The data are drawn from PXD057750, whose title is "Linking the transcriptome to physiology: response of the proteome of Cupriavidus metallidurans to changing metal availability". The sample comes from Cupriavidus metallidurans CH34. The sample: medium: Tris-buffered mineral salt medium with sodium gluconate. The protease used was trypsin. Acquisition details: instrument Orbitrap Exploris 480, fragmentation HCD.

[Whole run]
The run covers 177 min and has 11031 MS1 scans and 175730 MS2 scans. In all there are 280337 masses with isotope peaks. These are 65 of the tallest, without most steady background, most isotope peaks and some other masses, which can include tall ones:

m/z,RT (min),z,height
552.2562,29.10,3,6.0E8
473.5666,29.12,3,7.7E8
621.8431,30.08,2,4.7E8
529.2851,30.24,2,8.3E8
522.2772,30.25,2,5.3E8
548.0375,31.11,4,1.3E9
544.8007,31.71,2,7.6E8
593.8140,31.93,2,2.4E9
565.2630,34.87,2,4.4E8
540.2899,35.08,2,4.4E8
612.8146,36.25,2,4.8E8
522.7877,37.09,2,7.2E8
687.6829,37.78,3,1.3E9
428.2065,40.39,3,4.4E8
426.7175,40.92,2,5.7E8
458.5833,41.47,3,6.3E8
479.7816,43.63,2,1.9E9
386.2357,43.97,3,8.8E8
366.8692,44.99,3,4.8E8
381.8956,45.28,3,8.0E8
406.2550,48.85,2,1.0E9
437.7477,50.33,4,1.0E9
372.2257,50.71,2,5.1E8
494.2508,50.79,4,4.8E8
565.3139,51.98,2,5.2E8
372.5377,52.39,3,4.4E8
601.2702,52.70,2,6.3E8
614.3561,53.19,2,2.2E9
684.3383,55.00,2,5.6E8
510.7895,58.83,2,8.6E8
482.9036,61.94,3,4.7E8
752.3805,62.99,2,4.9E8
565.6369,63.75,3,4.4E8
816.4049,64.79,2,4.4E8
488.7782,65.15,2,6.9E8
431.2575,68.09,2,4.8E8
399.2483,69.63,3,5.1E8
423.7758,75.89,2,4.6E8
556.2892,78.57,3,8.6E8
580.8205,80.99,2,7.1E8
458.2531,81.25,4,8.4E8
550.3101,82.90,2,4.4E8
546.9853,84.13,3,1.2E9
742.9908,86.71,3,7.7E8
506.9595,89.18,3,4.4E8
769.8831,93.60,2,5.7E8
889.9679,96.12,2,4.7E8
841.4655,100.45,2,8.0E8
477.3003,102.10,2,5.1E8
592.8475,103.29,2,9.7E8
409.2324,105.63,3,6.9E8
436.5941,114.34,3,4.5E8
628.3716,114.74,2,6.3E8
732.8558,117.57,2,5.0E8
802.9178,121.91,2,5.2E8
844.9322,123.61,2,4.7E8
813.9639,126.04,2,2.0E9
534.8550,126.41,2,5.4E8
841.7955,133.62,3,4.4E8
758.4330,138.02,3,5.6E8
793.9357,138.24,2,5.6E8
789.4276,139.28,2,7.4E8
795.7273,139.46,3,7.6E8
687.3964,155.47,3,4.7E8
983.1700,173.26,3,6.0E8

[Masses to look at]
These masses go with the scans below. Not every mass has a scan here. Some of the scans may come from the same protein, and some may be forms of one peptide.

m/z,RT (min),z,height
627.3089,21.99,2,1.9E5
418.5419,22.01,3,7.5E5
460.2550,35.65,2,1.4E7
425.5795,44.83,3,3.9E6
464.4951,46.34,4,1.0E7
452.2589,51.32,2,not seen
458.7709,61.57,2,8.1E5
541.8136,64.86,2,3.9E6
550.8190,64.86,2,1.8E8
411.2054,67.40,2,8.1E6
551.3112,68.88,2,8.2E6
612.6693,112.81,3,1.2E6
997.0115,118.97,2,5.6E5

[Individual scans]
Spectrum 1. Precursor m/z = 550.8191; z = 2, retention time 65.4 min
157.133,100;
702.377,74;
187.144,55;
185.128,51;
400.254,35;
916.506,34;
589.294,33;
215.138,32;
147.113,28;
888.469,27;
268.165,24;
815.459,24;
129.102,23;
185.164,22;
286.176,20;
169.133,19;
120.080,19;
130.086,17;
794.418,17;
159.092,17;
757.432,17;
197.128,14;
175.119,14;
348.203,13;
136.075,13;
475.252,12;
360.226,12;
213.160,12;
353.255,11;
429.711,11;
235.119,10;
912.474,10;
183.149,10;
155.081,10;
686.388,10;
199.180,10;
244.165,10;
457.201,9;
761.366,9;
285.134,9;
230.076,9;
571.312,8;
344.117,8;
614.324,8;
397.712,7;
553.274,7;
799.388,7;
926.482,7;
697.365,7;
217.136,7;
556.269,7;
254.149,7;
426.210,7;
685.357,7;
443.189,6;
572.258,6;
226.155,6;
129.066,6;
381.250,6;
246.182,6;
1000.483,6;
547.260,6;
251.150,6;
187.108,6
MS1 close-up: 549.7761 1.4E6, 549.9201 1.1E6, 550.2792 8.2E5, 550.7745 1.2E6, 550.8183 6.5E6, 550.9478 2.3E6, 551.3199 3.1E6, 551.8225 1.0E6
Sequence: ALTILNDNVK
Confidence: 99%
Annotated peaks:
157.133,100 [a2];
702.377,74 [y6];
187.144,55 [int LT-CO];
185.128,51 [b2];
400.254,35 [unassigned];
916.506,34 [y8];
589.294,33 [y5];
215.138,32 [int LT];
147.113,28 [y1];
888.469,27 [unassigned];
268.165,24 [b3-H2O];
815.459,24 [y7];
129.102,23 [y1-H2O];
185.164,22 [unassigned];
286.176,20 [b3];
169.133,19 [unassigned];
120.080,19 [unassigned];
130.086,17 [y1-NH3];
794.418,17 [unassigned];
159.092,17 [unassigned];
757.432,17 [unassigned];
197.128,14 [int LT-H2O];
175.119,14 [unassigned];
348.203,13 [unassigned];
136.075,13 [unassigned];
475.252,12 [y4];
360.226,12 [y3];
213.160,12 [unassigned];
353.255,11 [unassigned];
429.711,11 [unassigned];
235.119,10 [unassigned];
912.474,10 [unassigned];
183.149,10 [unassigned];
155.081,10 [unassigned];
686.388,10 [unassigned];
199.180,10 [unassigned];
244.165,10 [unassigned];
457.201,9 [int LNDN];
761.366,9 [unassigned];
285.134,9 [unassigned];
230.076,9 [int ND];
571.312,8 [unassigned];
344.117,8 [int NDN];
614.324,8 [unassigned];
397.712,7 [unassigned];
553.274,7 [unassigned];
799.388,7 [unassigned];
926.482,7 [unassigned];
697.365,7 [unassigned];
217.136,7 [unassigned];
556.269,7 [unassigned];
254.149,7 [unassigned];
426.210,7 [unassigned];
685.357,7 [y6-NH3];
443.189,6 [int NDNV];
572.258,6 [unassigned];
226.155,6 [unassigned];
129.066,6 [unassigned];
381.250,6 [b4-H2O];
246.182,6 [y2];
1000.483,6 [unassigned];
547.260,6 [unassigned];
251.150,6 [unassigned];
187.108,6 [unassigned]

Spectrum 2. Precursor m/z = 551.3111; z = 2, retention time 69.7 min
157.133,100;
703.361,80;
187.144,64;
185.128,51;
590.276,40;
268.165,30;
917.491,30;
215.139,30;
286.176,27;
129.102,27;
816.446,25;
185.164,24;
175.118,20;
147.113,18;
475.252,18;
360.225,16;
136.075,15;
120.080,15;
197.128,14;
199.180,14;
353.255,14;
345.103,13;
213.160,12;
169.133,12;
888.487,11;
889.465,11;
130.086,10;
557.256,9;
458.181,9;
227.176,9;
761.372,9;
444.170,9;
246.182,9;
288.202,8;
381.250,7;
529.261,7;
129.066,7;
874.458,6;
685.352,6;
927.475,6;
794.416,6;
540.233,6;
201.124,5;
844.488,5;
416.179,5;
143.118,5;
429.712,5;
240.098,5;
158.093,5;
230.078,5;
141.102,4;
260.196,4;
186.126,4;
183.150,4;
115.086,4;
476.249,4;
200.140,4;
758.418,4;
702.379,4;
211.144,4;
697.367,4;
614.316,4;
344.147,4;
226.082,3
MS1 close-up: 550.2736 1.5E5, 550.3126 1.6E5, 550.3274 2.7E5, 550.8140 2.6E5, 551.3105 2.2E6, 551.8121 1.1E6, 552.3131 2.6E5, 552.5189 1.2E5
Compared with scan 1, the neutral mass is about 0.98 Da heavier. The peaks in common include scan 1's b2, b3, y1, y2, y3 and y4. Moved by the same mass: that scan's y5 to 590.276, y6 to 703.361, y7 to 816.446, y8 to 917.491.
Sequence: ALTILN[Deamidated]DNVK
Confidence: 99%
Annotated peaks:
157.133,100 [a2];
703.361,80 [y6];
187.144,64 [int LT-CO];
185.128,51 [b2];
590.276,40 [y5];
268.165,30 [b3-H2O];
917.491,30 [y8];
215.139,30 [int LT];
286.176,27 [b3];
129.102,27 [y1-H2O];
816.446,25 [y7];
185.164,24 [unassigned];
175.118,20 [unassigned];
147.113,18 [y1];
475.252,18 [y4];
360.225,16 [y3];
136.075,15 [unassigned];
120.080,15 [unassigned];
197.128,14 [int LT-H2O];
199.180,14 [int IL-CO];
353.255,14 [unassigned];
345.103,13 [int N[Deamidated]DN];
213.160,12 [unassigned];
169.133,12 [unassigned];
888.487,11 [unassigned];
889.465,11 [unassigned];
130.086,10 [y1-NH3];
557.256,9 [unassigned];
458.181,9 [unassigned];
227.176,9 [int IL];
761.372,9 [unassigned];
444.170,9 [int N[Deamidated]DNV];
246.182,9 [y2];
288.202,8 [unassigned];
381.250,7 [b4-H2O];
529.261,7 [unassigned];
129.066,7 [unassigned];
874.458,6 [unassigned];
685.352,6 [y6-H2O];
927.475,6 [unassigned];
794.416,6 [unassigned];
540.233,6 [unassigned];
201.124,5 [unassigned];
844.488,5 [unassigned];
416.179,5 [unassigned];
143.118,5 [unassigned];
429.712,5 [unassigned];
240.098,5 [unassigned];
158.093,5 [unassigned];
230.078,5 [int DN];
141.102,4 [unassigned];
260.196,4 [unassigned];
186.126,4 [unassigned];
183.150,4 [unassigned];
115.086,4 [unassigned];
476.249,4 [unassigned];
200.140,4 [unassigned];
758.418,4 [unassigned];
702.379,4 [unassigned];
211.144,4 [unassigned];
697.367,4 [unassigned];
614.316,4 [unassigned];
344.147,4 [int LN[Deamidated]D];
226.082,3 [unassigned]

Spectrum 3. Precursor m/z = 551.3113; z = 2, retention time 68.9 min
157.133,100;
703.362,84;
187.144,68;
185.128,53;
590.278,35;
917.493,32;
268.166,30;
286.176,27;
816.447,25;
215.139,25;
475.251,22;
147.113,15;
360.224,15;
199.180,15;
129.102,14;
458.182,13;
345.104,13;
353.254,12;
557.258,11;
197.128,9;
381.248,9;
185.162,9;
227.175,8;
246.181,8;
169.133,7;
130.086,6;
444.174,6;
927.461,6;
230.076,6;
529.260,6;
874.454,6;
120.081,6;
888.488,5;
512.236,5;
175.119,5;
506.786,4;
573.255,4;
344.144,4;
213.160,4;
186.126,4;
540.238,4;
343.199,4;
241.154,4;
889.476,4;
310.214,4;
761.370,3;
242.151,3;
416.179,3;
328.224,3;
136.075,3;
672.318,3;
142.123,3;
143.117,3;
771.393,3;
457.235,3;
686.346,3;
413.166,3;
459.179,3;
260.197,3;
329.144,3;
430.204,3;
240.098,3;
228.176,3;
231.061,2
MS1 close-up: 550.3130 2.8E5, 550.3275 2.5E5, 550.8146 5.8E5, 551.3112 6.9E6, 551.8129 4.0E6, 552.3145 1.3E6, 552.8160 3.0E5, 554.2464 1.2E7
The same precursor as scan 2. The peaks in common include that scan's y1, y2, y3, y4, y5, y6, y7 and y8.
Sequence: ALTILN[Deamidated]DNVK
Confidence: 99%
Annotated peaks:
157.133,100 [a2];
703.362,84 [y6];
187.144,68 [int LT-CO];
185.128,53 [b2];
590.278,35 [y5];
917.493,32 [y8];
268.166,30 [b3-H2O];
286.176,27 [b3];
816.447,25 [y7];
215.139,25 [int LT];
475.251,22 [y4];
147.113,15 [y1];
360.224,15 [y3];
199.180,15 [int IL-CO];
129.102,14 [y1-H2O];
458.182,13 [unassigned];
345.104,13 [int N[Deamidated]DN];
353.254,12 [unassigned];
557.258,11 [unassigned];
197.128,9 [int LT-H2O];
381.248,9 [b4-H2O];
185.162,9 [unassigned];
227.175,8 [int IL];
246.181,8 [y2];
169.133,7 [unassigned];
130.086,6 [y1-NH3];
444.174,6 [int N[Deamidated]DNV];
927.461,6 [unassigned];
230.076,6 [int DN];
529.260,6 [unassigned];
874.454,6 [unassigned];
120.081,6 [unassigned];
888.488,5 [unassigned];
512.236,5 [unassigned];
175.119,5 [unassigned];
506.786,4 [y9-H2O²⁺];
573.255,4 [y5-NH3];
344.144,4 [int LN[Deamidated]D];
213.160,4 [unassigned];
186.126,4 [unassigned];
540.238,4 [unassigned];
343.199,4 [y3-NH3];
241.154,4 [unassigned];
889.476,4 [unassigned];
310.214,4 [int LTI-H2O];
761.370,3 [unassigned];
242.151,3 [unassigned];
416.179,3 [unassigned];
328.224,3 [int LTI];
136.075,3 [unassigned];
672.318,3 [unassigned];
142.123,3 [unassigned];
143.117,3 [unassigned];
771.393,3 [unassigned];
457.235,3 [y4-H2O];
686.346,3 [unassigned];
413.166,3 [unassigned];
459.179,3 [unassigned];
260.197,3 [unassigned];
329.144,3 [int DNV];
430.204,3 [unassigned];
240.098,3 [unassigned];
228.176,3 [unassigned];
231.061,2 [int N[Deamidated]D]

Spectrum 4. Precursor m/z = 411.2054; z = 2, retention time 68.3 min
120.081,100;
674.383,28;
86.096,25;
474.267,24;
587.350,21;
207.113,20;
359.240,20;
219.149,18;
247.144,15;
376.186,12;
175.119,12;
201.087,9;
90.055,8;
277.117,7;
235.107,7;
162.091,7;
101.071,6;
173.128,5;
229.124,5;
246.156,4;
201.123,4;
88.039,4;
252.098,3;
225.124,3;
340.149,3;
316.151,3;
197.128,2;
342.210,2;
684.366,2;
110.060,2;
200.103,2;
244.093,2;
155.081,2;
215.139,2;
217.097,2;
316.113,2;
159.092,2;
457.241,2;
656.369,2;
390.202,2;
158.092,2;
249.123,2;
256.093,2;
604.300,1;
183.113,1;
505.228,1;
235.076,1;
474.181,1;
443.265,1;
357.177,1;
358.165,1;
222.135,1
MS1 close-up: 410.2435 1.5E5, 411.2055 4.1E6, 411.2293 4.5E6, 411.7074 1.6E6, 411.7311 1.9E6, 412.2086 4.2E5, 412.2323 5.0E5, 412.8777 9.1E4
Sequence: VFELDQA
Confidence: 85%
Lower-ranked matches: another sequence or form (confidence 15%)
Annotated peaks:
120.081,100 [immonium F];
674.383,28 [unassigned];
86.096,25 [immonium L/I];
474.267,24 [unassigned];
587.350,21 [unassigned];
207.113,20 [unassigned];
359.240,20 [unassigned];
219.149,18 [a2];
247.144,15 [b2];
376.186,12 [b3];
175.119,12 [unassigned];
201.087,9 [y2-NH3];
90.055,8 [y1];
277.117,7 [int FE];
235.107,7 [unassigned];
162.091,7 [unassigned];
101.071,6 [immonium Q];
173.128,5 [unassigned];
229.124,5 [unassigned];
246.156,4 [unassigned];
201.123,4 [unassigned];
88.039,4 [immonium D];
252.098,3 [unassigned];
225.124,3 [unassigned];
340.149,3 [unassigned];
316.151,3 [unassigned];
197.128,2 [unassigned];
342.210,2 [unassigned];
684.366,2 [unassigned];
110.060,2 [unassigned];
200.103,2 [y2-H2O];
244.093,2 [int DQ];
155.081,2 [unassigned];
215.139,2 [unassigned];
217.097,2 [unassigned];
316.113,2 [y3-NH3];
159.092,2 [unassigned];
457.241,2 [unassigned];
656.369,2 [unassigned];
390.202,2 [int FEL];
158.092,2 [unassigned];
249.123,2 [int FE-CO];
256.093,2 [unassigned];
604.300,1 [b5];
183.113,1 [unassigned];
505.228,1 [int FELD];
235.076,1 [unassigned];
474.181,1 [unassigned];
443.265,1 [unassigned];
357.177,1 [int LDQ];
358.165,1 [unassigned];
222.135,1 [unassigned]

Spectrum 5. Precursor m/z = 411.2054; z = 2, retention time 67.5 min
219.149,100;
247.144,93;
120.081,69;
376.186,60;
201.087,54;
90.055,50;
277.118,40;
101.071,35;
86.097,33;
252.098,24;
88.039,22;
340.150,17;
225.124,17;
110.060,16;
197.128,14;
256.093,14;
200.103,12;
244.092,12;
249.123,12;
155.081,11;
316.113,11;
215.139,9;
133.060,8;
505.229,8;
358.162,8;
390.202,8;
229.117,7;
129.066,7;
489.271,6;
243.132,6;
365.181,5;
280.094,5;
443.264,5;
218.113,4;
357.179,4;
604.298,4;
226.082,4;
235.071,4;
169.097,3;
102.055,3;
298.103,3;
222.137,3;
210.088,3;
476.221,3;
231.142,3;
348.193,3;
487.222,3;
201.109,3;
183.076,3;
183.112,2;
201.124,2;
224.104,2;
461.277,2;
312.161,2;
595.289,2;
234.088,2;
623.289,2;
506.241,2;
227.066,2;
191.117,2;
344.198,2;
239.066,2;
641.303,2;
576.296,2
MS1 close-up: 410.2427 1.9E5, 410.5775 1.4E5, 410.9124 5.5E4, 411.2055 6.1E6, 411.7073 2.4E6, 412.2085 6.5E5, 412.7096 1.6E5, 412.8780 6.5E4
The same precursor as scan 4. The peaks in common include scan 4's b2, b3, b5 and y1.
Sequence: VFELDQA
Confidence: 95%
Annotated peaks:
219.149,100 [a2];
247.144,93 [b2];
120.081,69 [immonium F];
376.186,60 [b3];
201.087,54 [y2-NH3];
90.055,50 [y1];
277.118,40 [int FE];
101.071,35 [immonium Q];
86.097,33 [immonium L/I];
252.098,24 [unassigned];
88.039,22 [immonium D];
340.150,17 [int ELD-H2O];
225.124,17 [int EL-H2O];
110.060,16 [unassigned];
197.128,14 [unassigned];
256.093,14 [unassigned];
200.103,12 [y2-H2O];
244.092,12 [int DQ];
249.123,12 [int FE-CO];
155.081,11 [unassigned];
316.113,11 [y3-NH3];
215.139,9 [int EL-CO];
133.060,8 [unassigned];
505.229,8 [int FELD];
358.162,8 [int ELD];
390.202,8 [int FEL];
229.117,7 [int LD];
129.066,7 [unassigned];
489.271,6 [b4];
243.132,6 [int EL];
365.181,5 [unassigned];
280.094,5 [unassigned];
443.264,5 [unassigned];
218.113,4 [y2];
357.179,4 [int LDQ];
604.298,4 [b5];
226.082,4 [unassigned];
235.071,4 [unassigned];
169.097,3 [unassigned];
102.055,3 [immonium E];
298.103,3 [unassigned];
222.137,3 [unassigned];
210.088,3 [unassigned];
476.221,3 [unassigned];
231.142,3 [unassigned];
348.193,3 [a3];
487.222,3 [unassigned];
201.109,3 [unassigned];
183.076,3 [unassigned];
183.112,2 [unassigned];
201.124,2 [int LD-CO];
224.104,2 [unassigned];
461.277,2 [a4];
312.161,2 [unassigned];
595.289,2 [unassigned];
234.088,2 [unassigned];
623.289,2 [unassigned];
506.241,2 [unassigned];
227.066,2 [unassigned];
191.117,2 [unassigned];
344.198,2 [unassigned];
239.066,2 [unassigned];
641.303,2 [unassigned];
576.296,2 [unassigned]

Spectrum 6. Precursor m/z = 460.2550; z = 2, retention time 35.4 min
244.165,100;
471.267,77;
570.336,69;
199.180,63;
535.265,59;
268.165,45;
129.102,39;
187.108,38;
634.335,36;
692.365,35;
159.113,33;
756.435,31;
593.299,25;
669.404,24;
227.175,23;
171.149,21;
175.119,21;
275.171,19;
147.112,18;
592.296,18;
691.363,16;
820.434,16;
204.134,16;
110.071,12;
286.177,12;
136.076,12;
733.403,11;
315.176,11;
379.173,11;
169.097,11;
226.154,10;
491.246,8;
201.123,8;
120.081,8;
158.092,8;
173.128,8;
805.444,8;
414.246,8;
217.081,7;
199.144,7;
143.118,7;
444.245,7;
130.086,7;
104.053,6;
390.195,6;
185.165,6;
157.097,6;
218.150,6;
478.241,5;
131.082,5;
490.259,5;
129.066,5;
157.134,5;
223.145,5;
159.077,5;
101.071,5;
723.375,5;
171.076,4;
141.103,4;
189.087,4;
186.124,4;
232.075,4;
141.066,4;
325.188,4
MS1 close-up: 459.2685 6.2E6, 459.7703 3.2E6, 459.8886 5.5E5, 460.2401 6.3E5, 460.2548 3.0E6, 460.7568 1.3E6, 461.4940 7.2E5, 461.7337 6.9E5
Sequence: VSVVGVGM[Oxidation]R
Confidence: 99%
Annotated peaks:
244.165,100 [unassigned];
471.267,77 [y5-CH4SO];
570.336,69 [y6-CH4SO];
199.180,63 [unassigned];
535.265,59 [y5];
268.165,45 [b3-H2O];
129.102,39 [unassigned];
187.108,38 [b2];
634.335,36 [y6];
692.365,35 [unassigned];
159.113,33 [a2];
756.435,31 [y8-CH4SO];
593.299,25 [unassigned];
669.404,24 [y7-CH4SO];
227.175,23 [unassigned];
171.149,21 [unassigned];
175.119,21 [y1];
275.171,19 [unassigned];
147.112,18 [unassigned];
592.296,18 [unassigned];
691.363,16 [unassigned];
820.434,16 [y8];
204.134,16 [unassigned];
110.071,12 [unassigned];
286.177,12 [b3];
136.076,12 [unassigned];
733.403,11 [y7];
315.176,11 [y3-CH4SO];
379.173,11 [y3];
169.097,11 [b2-H2O];
226.154,10 [unassigned];
491.246,8 [unassigned];
201.123,8 [unassigned];
120.081,8 [unassigned];
158.092,8 [y1-NH3];
173.128,8 [unassigned];
805.444,8 [unassigned];
414.246,8 [y4-CH4SO];
217.081,7 [unassigned];
199.144,7 [unassigned];
143.118,7 [unassigned];
444.245,7 [unassigned];
130.086,7 [unassigned];
104.053,6 [immonium M];
390.195,6 [unassigned];
185.165,6 [unassigned];
157.097,6 [unassigned];
218.150,6 [unassigned];
478.241,5 [y4];
131.082,5 [unassigned];
490.259,5 [unassigned];
129.066,5 [unassigned];
157.134,5 [unassigned];
223.145,5 [unassigned];
159.077,5 [unassigned];
101.071,5 [unassigned];
723.375,5 [unassigned];
171.076,4 [unassigned];
141.103,4 [unassigned];
189.087,4 [unassigned];
186.124,4 [unassigned];
232.075,4 [unassigned];
141.066,4 [unassigned];
325.188,4 [unassigned]
Likely interfering peptide: LLVTTDAGK (2+, m/z 459.27): y1 147.112, y2 204.134, b2 227.175, y3 275.171, y4 390.195, y5 491.246, y6 592.296, y7 691.363

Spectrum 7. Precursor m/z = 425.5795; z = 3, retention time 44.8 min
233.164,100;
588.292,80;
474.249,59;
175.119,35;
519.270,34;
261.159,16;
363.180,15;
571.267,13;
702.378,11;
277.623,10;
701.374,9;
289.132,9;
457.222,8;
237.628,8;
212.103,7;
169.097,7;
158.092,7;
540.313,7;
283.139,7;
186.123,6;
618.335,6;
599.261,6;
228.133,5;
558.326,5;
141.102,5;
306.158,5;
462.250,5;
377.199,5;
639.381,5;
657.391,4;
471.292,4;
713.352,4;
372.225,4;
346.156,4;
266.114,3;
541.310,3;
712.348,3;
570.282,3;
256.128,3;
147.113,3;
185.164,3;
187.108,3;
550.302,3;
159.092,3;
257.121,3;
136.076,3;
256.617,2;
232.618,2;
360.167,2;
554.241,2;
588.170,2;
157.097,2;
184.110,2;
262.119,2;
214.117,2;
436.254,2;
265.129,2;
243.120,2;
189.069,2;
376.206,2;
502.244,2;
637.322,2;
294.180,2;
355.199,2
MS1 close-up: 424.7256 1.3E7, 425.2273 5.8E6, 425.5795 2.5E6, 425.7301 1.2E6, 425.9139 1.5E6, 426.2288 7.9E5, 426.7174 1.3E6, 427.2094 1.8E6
Sequence: VSK[Carbamidomethyl]VSVVGVGMR
Confidence: 55%
Lower-ranked matches: [Carbamidomethyl]-VSKVSVVGVGMR (confidence 20%); another sequence or form (confidence 25%)
Too few site-determining ions to place the modification firmly.
Annotated peaks, assuming the first:
233.164,100 [unassigned];
588.292,80 [unassigned];
474.249,59 [unassigned];
175.119,35 [y1];
519.270,34 [y5];
261.159,16 [unassigned];
363.180,15 [y3];
571.267,13 [unassigned];
702.378,11 [unassigned];
277.623,10 [unassigned];
701.374,9 [unassigned];
289.132,9 [y2-NH3];
457.222,8 [unassigned];
237.628,8 [unassigned];
212.103,7 [unassigned];
169.097,7 [b2-H2O];
158.092,7 [y1-NH3];
540.313,7 [b5-H2O];
283.139,7 [unassigned];
186.123,6 [unassigned];
618.335,6 [y6];
599.261,6 [unassigned];
228.133,5 [unassigned];
558.326,5 [b5];
141.102,5 [unassigned];
306.158,5 [y2];
462.250,5 [y4];
377.199,5 [unassigned];
639.381,5 [b6-H2O];
657.391,4 [b6];
471.292,4 [b4];
713.352,4 [unassigned];
372.225,4 [b3];
346.156,4 [y3-NH3];
266.114,3 [unassigned];
541.310,3 [unassigned];
712.348,3 [unassigned];
570.282,3 [unassigned];
256.128,3 [unassigned];
147.113,3 [unassigned];
185.164,3 [unassigned];
187.108,3 [b2];
550.302,3 [unassigned];
159.092,3 [unassigned];
257.121,3 [unassigned];
136.076,3 [unassigned];
256.617,2 [unassigned];
232.618,2 [unassigned];
360.167,2 [unassigned];
554.241,2 [unassigned];
588.170,2 [unassigned];
157.097,2 [unassigned];
184.110,2 [unassigned];
262.119,2 [unassigned];
214.117,2 [int GVG];
436.254,2 [unassigned];
265.129,2 [unassigned];
243.120,2 [unassigned];
189.069,2 [unassigned];
376.206,2 [unassigned];
502.244,2 [y5-NH3];
637.322,2 [unassigned];
294.180,2 [unassigned];
355.199,2 [b3-NH3]

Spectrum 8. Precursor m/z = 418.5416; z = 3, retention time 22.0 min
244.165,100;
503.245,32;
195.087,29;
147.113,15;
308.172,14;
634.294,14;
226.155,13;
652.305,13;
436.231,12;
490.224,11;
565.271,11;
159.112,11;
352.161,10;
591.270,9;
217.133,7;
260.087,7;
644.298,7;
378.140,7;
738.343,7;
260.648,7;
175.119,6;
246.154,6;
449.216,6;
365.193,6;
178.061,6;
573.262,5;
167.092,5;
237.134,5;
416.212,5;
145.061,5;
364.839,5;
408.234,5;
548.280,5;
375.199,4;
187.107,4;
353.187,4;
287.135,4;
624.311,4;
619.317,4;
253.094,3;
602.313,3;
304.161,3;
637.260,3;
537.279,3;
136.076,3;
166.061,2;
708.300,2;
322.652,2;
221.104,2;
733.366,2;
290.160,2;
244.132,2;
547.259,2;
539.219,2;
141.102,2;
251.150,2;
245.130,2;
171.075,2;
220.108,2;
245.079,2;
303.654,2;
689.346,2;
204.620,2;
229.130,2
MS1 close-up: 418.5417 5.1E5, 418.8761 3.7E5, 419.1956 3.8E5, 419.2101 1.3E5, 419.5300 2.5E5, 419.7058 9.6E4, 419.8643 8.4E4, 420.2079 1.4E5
Sequence: GHIGAESVSGDPK
Confidence: 99%
Annotated peaks:
244.165,100 [y2];
503.245,32 [y5];
195.087,29 [b2];
147.113,15 [y1];
308.172,14 [b3];
634.294,14 [b7-H2O];
226.155,13 [y2-H2O];
652.305,13 [b7];
436.231,12 [b5];
490.224,11 [unassigned];
565.271,11 [b6];
159.112,11 [int SV-CO];
352.161,10 [unassigned];
591.270,9 [unassigned];
217.133,7 [unassigned];
260.087,7 [int SGD];
644.298,7 [unassigned];
378.140,7 [unassigned];
738.343,7 [unassigned];
260.648,7 [unassigned];
175.119,6 [unassigned];
246.154,6 [unassigned];
449.216,6 [unassigned];
365.193,6 [b4];
178.061,6 [unassigned];
573.262,5 [unassigned];
167.092,5 [a2];
237.134,5 [unassigned];
416.212,5 [y4];
145.061,5 [int SG];
364.839,5 [unassigned];
408.234,5 [a5];
548.280,5 [unassigned];
375.199,4 [unassigned];
187.107,4 [int SV];
353.187,4 [unassigned];
287.135,4 [unassigned];
624.311,4 [a7];
619.317,4 [unassigned];
253.094,3 [unassigned];
602.313,3 [y6];
304.161,3 [unassigned];
637.260,3 [unassigned];
537.279,3 [a6];
136.076,3 [unassigned];
166.061,2 [unassigned];
708.300,2 [unassigned];
322.652,2 [unassigned];
221.104,2 [unassigned];
733.366,2 [b8-H2O];
290.160,2 [b3-H2O];
244.132,2 [unassigned];
547.259,2 [b6-H2O];
539.219,2 [unassigned];
141.102,2 [unassigned];
251.150,2 [int HI];
245.130,2 [unassigned];
171.075,2 [unassigned];
220.108,2 [unassigned];
245.079,2 [unassigned];
303.654,2 [unassigned];
689.346,2 [y7];
204.620,2 [unassigned];
229.130,2 [unassigned]
Likely interfering peptide: VHDPVAM[Oxidation]DEAR (3+, m/z 419.20): y1 175.119, b2 237.134, y2 246.154, b3 352.161, y3 375.199, b4 449.216, y4 490.224, b5 548.280, b6 619.317, y5 637.260, y6 708.300

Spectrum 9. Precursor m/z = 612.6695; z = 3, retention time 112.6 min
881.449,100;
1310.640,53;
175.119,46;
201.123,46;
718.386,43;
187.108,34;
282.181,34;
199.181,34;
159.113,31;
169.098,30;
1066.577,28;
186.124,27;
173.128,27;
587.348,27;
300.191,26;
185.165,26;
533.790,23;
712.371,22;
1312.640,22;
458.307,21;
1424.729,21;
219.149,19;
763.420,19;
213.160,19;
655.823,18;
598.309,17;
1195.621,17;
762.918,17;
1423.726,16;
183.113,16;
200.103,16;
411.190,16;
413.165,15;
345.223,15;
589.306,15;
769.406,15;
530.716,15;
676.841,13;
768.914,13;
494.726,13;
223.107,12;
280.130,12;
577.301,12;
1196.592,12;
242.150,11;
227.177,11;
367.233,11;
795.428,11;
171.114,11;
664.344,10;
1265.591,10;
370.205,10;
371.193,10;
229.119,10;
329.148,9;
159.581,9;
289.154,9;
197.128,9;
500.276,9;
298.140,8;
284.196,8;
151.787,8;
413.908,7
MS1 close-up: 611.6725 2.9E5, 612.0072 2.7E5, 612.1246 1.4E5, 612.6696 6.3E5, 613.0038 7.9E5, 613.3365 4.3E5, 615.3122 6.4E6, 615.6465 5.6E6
Sequence: ISVLIDEK[Carbamidomethyl]YMELAVR
Confidence: 90%
Annotated peaks:
881.449,100 [y7];
1310.640,53 [y10];
175.119,46 [y1];
201.123,46 [b2];
718.386,43 [y6];
187.108,34 [int SV];
282.181,34 [b3-H2O];
199.181,34 [int LI-CO];
159.113,31 [int SV-CO];
169.098,30 [int SV-H2O];
1066.577,28 [y8];
186.124,27 [unassigned];
173.128,27 [a2];
587.348,27 [y5];
300.191,26 [b3];
185.165,26 [int VL-CO];
533.790,23 [y8²⁺];
712.371,22 [y11²⁺];
1312.640,22 [unassigned];
458.307,21 [y4];
1424.729,21 [y11 iso1];
219.149,19 [unassigned];
763.420,19 [unassigned];
213.160,19 [int VL];
655.823,18 [y10²⁺];
598.309,17 [y9²⁺];
1195.621,17 [y9];
762.918,17 [unassigned];
1423.726,16 [y11];
183.113,16 [b2-H2O];
200.103,16 [unassigned];
411.190,16 [unassigned];
413.165,15 [unassigned];
345.223,15 [y3];
589.306,15 [y9-H2O²⁺];
769.406,15 [unassigned];
530.716,15 [unassigned];
676.841,13 [unassigned];
768.914,13 [y12²⁺];
494.726,13 [unassigned];
223.107,12 [unassigned];
280.130,12 [unassigned];
577.301,12 [unassigned];
1196.592,12 [unassigned];
242.150,11 [unassigned];
227.177,11 [int LI];
367.233,11 [unassigned];
795.428,11 [unassigned];
171.114,11 [int AV];
664.344,10 [unassigned];
1265.591,10 [unassigned];
370.205,10 [unassigned];
371.193,10 [unassigned];
229.119,10 [int ID];
329.148,9 [unassigned];
159.581,9 [unassigned];
289.154,9 [unassigned];
197.128,9 [unassigned];
500.276,9 [unassigned];
298.140,8 [unassigned];
284.196,8 [int LAV];
151.787,8 [unassigned];
413.908,7 [unassigned]

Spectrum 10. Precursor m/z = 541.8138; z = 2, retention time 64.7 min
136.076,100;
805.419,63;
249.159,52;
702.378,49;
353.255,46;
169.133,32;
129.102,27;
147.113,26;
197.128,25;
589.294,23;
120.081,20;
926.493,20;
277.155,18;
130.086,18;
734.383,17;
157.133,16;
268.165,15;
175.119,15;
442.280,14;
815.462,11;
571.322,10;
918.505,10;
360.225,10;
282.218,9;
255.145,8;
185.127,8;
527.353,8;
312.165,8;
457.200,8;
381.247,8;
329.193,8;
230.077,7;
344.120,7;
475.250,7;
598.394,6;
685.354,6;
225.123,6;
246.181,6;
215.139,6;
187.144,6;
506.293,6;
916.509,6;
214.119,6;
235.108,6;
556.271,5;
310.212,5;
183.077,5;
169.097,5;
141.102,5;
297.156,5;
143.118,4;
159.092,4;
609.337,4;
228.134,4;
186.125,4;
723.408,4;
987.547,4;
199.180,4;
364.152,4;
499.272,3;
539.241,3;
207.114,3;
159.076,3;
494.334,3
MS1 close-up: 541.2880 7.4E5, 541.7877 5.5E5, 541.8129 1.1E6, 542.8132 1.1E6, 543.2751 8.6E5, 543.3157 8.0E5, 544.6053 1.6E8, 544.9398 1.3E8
Compared with scan 1, this peptide measures about 18.01 Da lighter. Shared peaks include that scan's b2, y1, y2, y3, y4, y5, y6 and y7. Moved by the same mass: that scan's b3 to 268.165.
Sequence: ALT[Dehydrated]ILNDNVK
Confidence: 85%
Lower-ranked matches: another sequence or form (confidence 15%)
Annotated peaks:
136.076,100 [unassigned];
805.419,63 [unassigned];
249.159,52 [unassigned];
702.378,49 [y6];
353.255,46 [a4];
169.133,32 [unassigned];
129.102,27 [y1-H2O];
147.113,26 [y1];
197.128,25 [unassigned];
589.294,23 [y5];
120.081,20 [unassigned];
926.493,20 [unassigned];
277.155,18 [unassigned];
130.086,18 [y1-NH3];
734.383,17 [unassigned];
157.133,16 [a2];
268.165,15 [b3];
175.119,15 [unassigned];
442.280,14 [unassigned];
815.462,11 [y7];
571.322,10 [unassigned];
918.505,10 [b9-H2O];
360.225,10 [y3];
282.218,9 [unassigned];
255.145,8 [unassigned];
185.127,8 [b2];
527.353,8 [unassigned];
312.165,8 [unassigned];
457.200,8 [unassigned];
381.247,8 [b4];
329.193,8 [unassigned];
230.077,7 [unassigned];
344.120,7 [int NDN];
475.250,7 [y4];
598.394,6 [unassigned];
685.354,6 [y6-NH3];
225.123,6 [unassigned];
246.181,6 [y2];
215.139,6 [unassigned];
187.144,6 [unassigned];
506.293,6 [y9²⁺];
916.509,6 [unassigned];
214.119,6 [unassigned];
235.108,6 [unassigned];
556.271,5 [unassigned];
310.212,5 [int LT[Dehydrated]I];
183.077,5 [unassigned];
169.097,5 [unassigned];
141.102,5 [unassigned];
297.156,5 [unassigned];
143.118,4 [unassigned];
159.092,4 [unassigned];
609.337,4 [unassigned];
228.134,4 [unassigned];
186.125,4 [unassigned];
723.408,4 [b7];
987.547,4 [unassigned];
199.180,4 [unassigned];
364.152,4 [unassigned];
499.272,3 [unassigned];
539.241,3 [unassigned];
207.114,3 [unassigned];
159.076,3 [unassigned];
494.334,3 [b5]

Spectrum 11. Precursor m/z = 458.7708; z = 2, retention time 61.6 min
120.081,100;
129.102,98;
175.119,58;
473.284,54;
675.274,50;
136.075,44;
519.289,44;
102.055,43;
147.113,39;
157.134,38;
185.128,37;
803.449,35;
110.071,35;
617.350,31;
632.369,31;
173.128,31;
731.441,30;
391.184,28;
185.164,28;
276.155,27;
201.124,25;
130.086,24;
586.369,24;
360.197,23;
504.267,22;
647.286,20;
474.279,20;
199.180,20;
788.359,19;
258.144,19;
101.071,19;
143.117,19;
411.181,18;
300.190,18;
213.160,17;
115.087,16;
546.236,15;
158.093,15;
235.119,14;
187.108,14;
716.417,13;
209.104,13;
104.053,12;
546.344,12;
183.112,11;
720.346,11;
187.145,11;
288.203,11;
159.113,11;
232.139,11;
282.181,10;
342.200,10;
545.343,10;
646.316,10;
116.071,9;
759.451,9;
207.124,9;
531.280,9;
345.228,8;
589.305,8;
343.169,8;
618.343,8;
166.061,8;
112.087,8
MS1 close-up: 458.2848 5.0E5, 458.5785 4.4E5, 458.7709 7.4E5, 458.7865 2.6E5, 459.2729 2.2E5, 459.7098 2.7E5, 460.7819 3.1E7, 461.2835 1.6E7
Relative to scan 9, this peptide measures about 919.46 Da lighter. The peaks in common include scan 9's b2 and b3. Moved by the same mass: that scan's y8 to 147.113 (y1 here), y9 to 276.155 (y2 here), y10 to 391.184 (y3 here), y11 to 504.267 (y4 here).
Sequence: ISVLIDEK
Confidence: 99%
Annotated peaks:
120.081,100 [unassigned];
129.102,98 [y1-H2O];
175.119,58 [unassigned];
473.284,54 [unassigned];
675.274,50 [unassigned];
136.075,44 [unassigned];
519.289,44 [unassigned];
102.055,43 [immonium E];
147.113,39 [y1];
157.134,38 [unassigned];
185.128,37 [unassigned];
803.449,35 [y7];
110.071,35 [unassigned];
617.350,31 [y5];
632.369,31 [unassigned];
173.128,31 [a2];
731.441,30 [unassigned];
391.184,28 [y3];
185.164,28 [unassigned];
276.155,27 [y2];
201.124,25 [b2];
130.086,24 [y1-NH3];
586.369,24 [unassigned];
360.197,23 [unassigned];
504.267,22 [y4];
647.286,20 [unassigned];
474.279,20 [unassigned];
199.180,20 [unassigned];
788.359,19 [unassigned];
258.144,19 [y2-H2O];
101.071,19 [unassigned];
143.117,19 [unassigned];
411.181,18 [unassigned];
300.190,18 [b3];
213.160,17 [unassigned];
115.087,16 [unassigned];
546.236,15 [unassigned];
158.093,15 [unassigned];
235.119,14 [unassigned];
187.108,14 [unassigned];
716.417,13 [y6];
209.104,13 [unassigned];
104.053,12 [unassigned];
546.344,12 [unassigned];
183.112,11 [b2-H2O];
720.346,11 [unassigned];
187.145,11 [unassigned];
288.203,11 [unassigned];
159.113,11 [unassigned];
232.139,11 [unassigned];
282.181,10 [b3-H2O];
342.200,10 [int LID];
545.343,10 [unassigned];
646.316,10 [unassigned];
116.071,9 [unassigned];
759.451,9 [unassigned];
207.124,9 [unassigned];
531.280,9 [unassigned];
345.228,8 [unassigned];
589.305,8 [unassigned];
343.169,8 [unassigned];
618.343,8 [unassigned];
166.061,8 [unassigned];
112.087,8 [unassigned]
Likely interfering peptide: REMEELILQGR (3+, m/z 458.58): y1 175.119, y2 232.139, y3 360.197, y4 473.284, b4 546.236, y5 586.369, b5 675.274, b6 788.359

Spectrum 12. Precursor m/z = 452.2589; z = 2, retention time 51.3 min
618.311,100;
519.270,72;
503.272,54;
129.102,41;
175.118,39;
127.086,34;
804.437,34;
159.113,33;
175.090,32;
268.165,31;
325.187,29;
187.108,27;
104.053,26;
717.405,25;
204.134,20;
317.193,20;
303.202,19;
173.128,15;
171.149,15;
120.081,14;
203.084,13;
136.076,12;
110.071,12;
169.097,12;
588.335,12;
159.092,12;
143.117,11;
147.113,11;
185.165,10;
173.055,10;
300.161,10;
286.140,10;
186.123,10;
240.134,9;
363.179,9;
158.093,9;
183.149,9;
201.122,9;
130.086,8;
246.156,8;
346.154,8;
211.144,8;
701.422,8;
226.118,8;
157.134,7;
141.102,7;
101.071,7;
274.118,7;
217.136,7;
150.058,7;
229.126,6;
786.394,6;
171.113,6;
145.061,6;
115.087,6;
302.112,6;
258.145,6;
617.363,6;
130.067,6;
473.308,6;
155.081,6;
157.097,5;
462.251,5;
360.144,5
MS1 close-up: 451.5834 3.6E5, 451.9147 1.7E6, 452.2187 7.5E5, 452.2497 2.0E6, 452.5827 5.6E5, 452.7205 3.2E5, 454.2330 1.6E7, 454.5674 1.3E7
Compared with scan 6, this peptide measures about 15.99 Da lighter. Shared peaks include scan 6's b2 and y1. Moved by the same mass: scan 6's y3 to 363.179, y4 to 462.251, y5 to 519.270, y7 to 717.405, y8 to 804.437.
Sequence: VSVVGVGMR
Confidence: 99%
Annotated peaks:
618.311,100 [unassigned];
519.270,72 [y5];
503.272,54 [unassigned];
129.102,41 [unassigned];
175.118,39 [y1];
127.086,34 [unassigned];
804.437,34 [y8];
159.113,33 [a2];
175.090,32 [unassigned];
268.165,31 [b3-H2O];
325.187,29 [unassigned];
187.108,27 [b2];
104.053,26 [immonium M];
717.405,25 [y7];
204.134,20 [unassigned];
317.193,20 [unassigned];
303.202,19 [unassigned];
173.128,15 [unassigned];
171.149,15 [unassigned];
120.081,14 [unassigned];
203.084,13 [unassigned];
136.076,12 [unassigned];
110.071,12 [unassigned];
169.097,12 [b2-H2O];
588.335,12 [unassigned];
159.092,12 [unassigned];
143.117,11 [unassigned];
147.113,11 [unassigned];
185.165,10 [unassigned];
173.055,10 [unassigned];
300.161,10 [unassigned];
286.140,10 [unassigned];
186.123,10 [unassigned];
240.134,9 [unassigned];
363.179,9 [y3];
158.093,9 [y1-NH3];
183.149,9 [unassigned];
201.122,9 [unassigned];
130.086,8 [unassigned];
246.156,8 [unassigned];
346.154,8 [y3-NH3];
211.144,8 [unassigned];
701.422,8 [unassigned];
226.118,8 [unassigned];
157.134,7 [unassigned];
141.102,7 [unassigned];
101.071,7 [unassigned];
274.118,7 [unassigned];
217.136,7 [unassigned];
150.058,7 [unassigned];
229.126,6 [unassigned];
786.394,6 [unassigned];
171.113,6 [unassigned];
145.061,6 [unassigned];
115.087,6 [unassigned];
302.112,6 [unassigned];
258.145,6 [unassigned];
617.363,6 [unassigned];
130.067,6 [unassigned];
473.308,6 [unassigned];
155.081,6 [unassigned];
157.097,5 [unassigned];
462.251,5 [y4];
360.144,5 [unassigned]

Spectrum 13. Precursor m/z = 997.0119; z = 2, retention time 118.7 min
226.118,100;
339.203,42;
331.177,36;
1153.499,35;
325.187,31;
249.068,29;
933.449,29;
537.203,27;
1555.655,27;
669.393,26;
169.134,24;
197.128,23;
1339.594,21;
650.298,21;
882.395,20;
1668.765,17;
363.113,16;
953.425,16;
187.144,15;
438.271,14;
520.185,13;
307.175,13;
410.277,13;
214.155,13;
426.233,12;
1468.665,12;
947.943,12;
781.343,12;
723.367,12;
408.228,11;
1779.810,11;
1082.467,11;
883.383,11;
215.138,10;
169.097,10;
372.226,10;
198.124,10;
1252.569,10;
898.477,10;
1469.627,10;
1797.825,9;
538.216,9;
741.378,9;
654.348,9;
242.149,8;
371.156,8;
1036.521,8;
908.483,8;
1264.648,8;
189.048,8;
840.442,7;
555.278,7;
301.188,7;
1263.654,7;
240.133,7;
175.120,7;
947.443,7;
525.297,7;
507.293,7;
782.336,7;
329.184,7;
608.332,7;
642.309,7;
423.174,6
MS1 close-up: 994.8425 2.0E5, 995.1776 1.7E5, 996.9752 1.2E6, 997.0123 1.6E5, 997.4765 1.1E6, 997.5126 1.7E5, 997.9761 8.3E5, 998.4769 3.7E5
Sequence: TLSEEGINIQMISTSEIK
Confidence: 60%
Lower-ranked matches: another sequence or form (confidence 40%)
Annotated peaks:
226.118,100 [unassigned];
339.203,42 [unassigned];
331.177,36 [unassigned];
1153.499,35 [unassigned];
325.187,31 [unassigned];
249.068,29 [unassigned];
933.449,29 [unassigned];
537.203,27 [unassigned];
1555.655,27 [unassigned];
669.393,26 [unassigned];
169.134,24 [unassigned];
197.128,23 [b2-H2O];
1339.594,21 [unassigned];
650.298,21 [unassigned];
882.395,20 [unassigned];
1668.765,17 [unassigned];
363.113,16 [unassigned];
953.425,16 [unassigned];
187.144,15 [a2];
438.271,14 [unassigned];
520.185,13 [unassigned];
307.175,13 [unassigned];
410.277,13 [unassigned];
214.155,13 [unassigned];
426.233,12 [unassigned];
1468.665,12 [unassigned];
947.943,12 [unassigned];
781.343,12 [unassigned];
723.367,12 [unassigned];
408.228,11 [unassigned];
1779.810,11 [unassigned];
1082.467,11 [unassigned];
883.383,11 [unassigned];
215.138,10 [b2];
169.097,10 [unassigned];
372.226,10 [unassigned];
198.124,10 [unassigned];
1252.569,10 [unassigned];
898.477,10 [unassigned];
1469.627,10 [unassigned];
1797.825,9 [unassigned];
538.216,9 [unassigned];
741.378,9 [unassigned];
654.348,9 [unassigned];
242.149,8 [unassigned];
371.156,8 [unassigned];
1036.521,8 [y9];
908.483,8 [y8];
1264.648,8 [y11 iso1];
189.048,8 [unassigned];
840.442,7 [unassigned];
555.278,7 [unassigned];
301.188,7 [unassigned];
1263.654,7 [y11];
240.133,7 [unassigned];
175.120,7 [unassigned];
947.443,7 [unassigned];
525.297,7 [unassigned];
507.293,7 [unassigned];
782.336,7 [unassigned];
329.184,7 [unassigned];
608.332,7 [unassigned];
642.309,7 [unassigned];
423.174,6 [unassigned]

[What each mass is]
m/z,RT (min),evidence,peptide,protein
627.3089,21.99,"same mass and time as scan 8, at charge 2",GHIGAESVSGDPK,lysC
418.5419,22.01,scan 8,GHIGAESVSGDPK,lysC
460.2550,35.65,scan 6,VSVVGVGM[Oxidation]R,lysC
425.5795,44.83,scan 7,VSK[Carbamidomethyl]VSVVGVGMR (uncertain),"lysC, if the peptide is right"
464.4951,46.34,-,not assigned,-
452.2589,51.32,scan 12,VSVVGVGMR,lysC
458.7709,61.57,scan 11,ISVLIDEK,lysC
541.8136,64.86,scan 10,ALT[Dehydrated]ILNDNVK,lysC
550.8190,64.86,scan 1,ALTILNDNVK,lysC
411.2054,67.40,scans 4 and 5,VFELDQA,lysC
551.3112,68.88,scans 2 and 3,ALTILN[Deamidated]DNVK,lysC
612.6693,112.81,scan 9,ISVLIDEK[Carbamidomethyl]YMELAVR,lysC
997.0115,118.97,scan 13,TLSEEGINIQMISTSEIK (uncertain),"lysC, if the peptide is right"

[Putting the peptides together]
- Scans 1, 2, 3, 4, 5, 6, 8, 9, 10, 11 and 12: 6 peptides of Aspartokinase (lysC, Q1LPF1). These scans cover residues 327-349, 353-361, 391-405 and 410-416 of its 416 residues. Scans 7 and 13 may belong here too.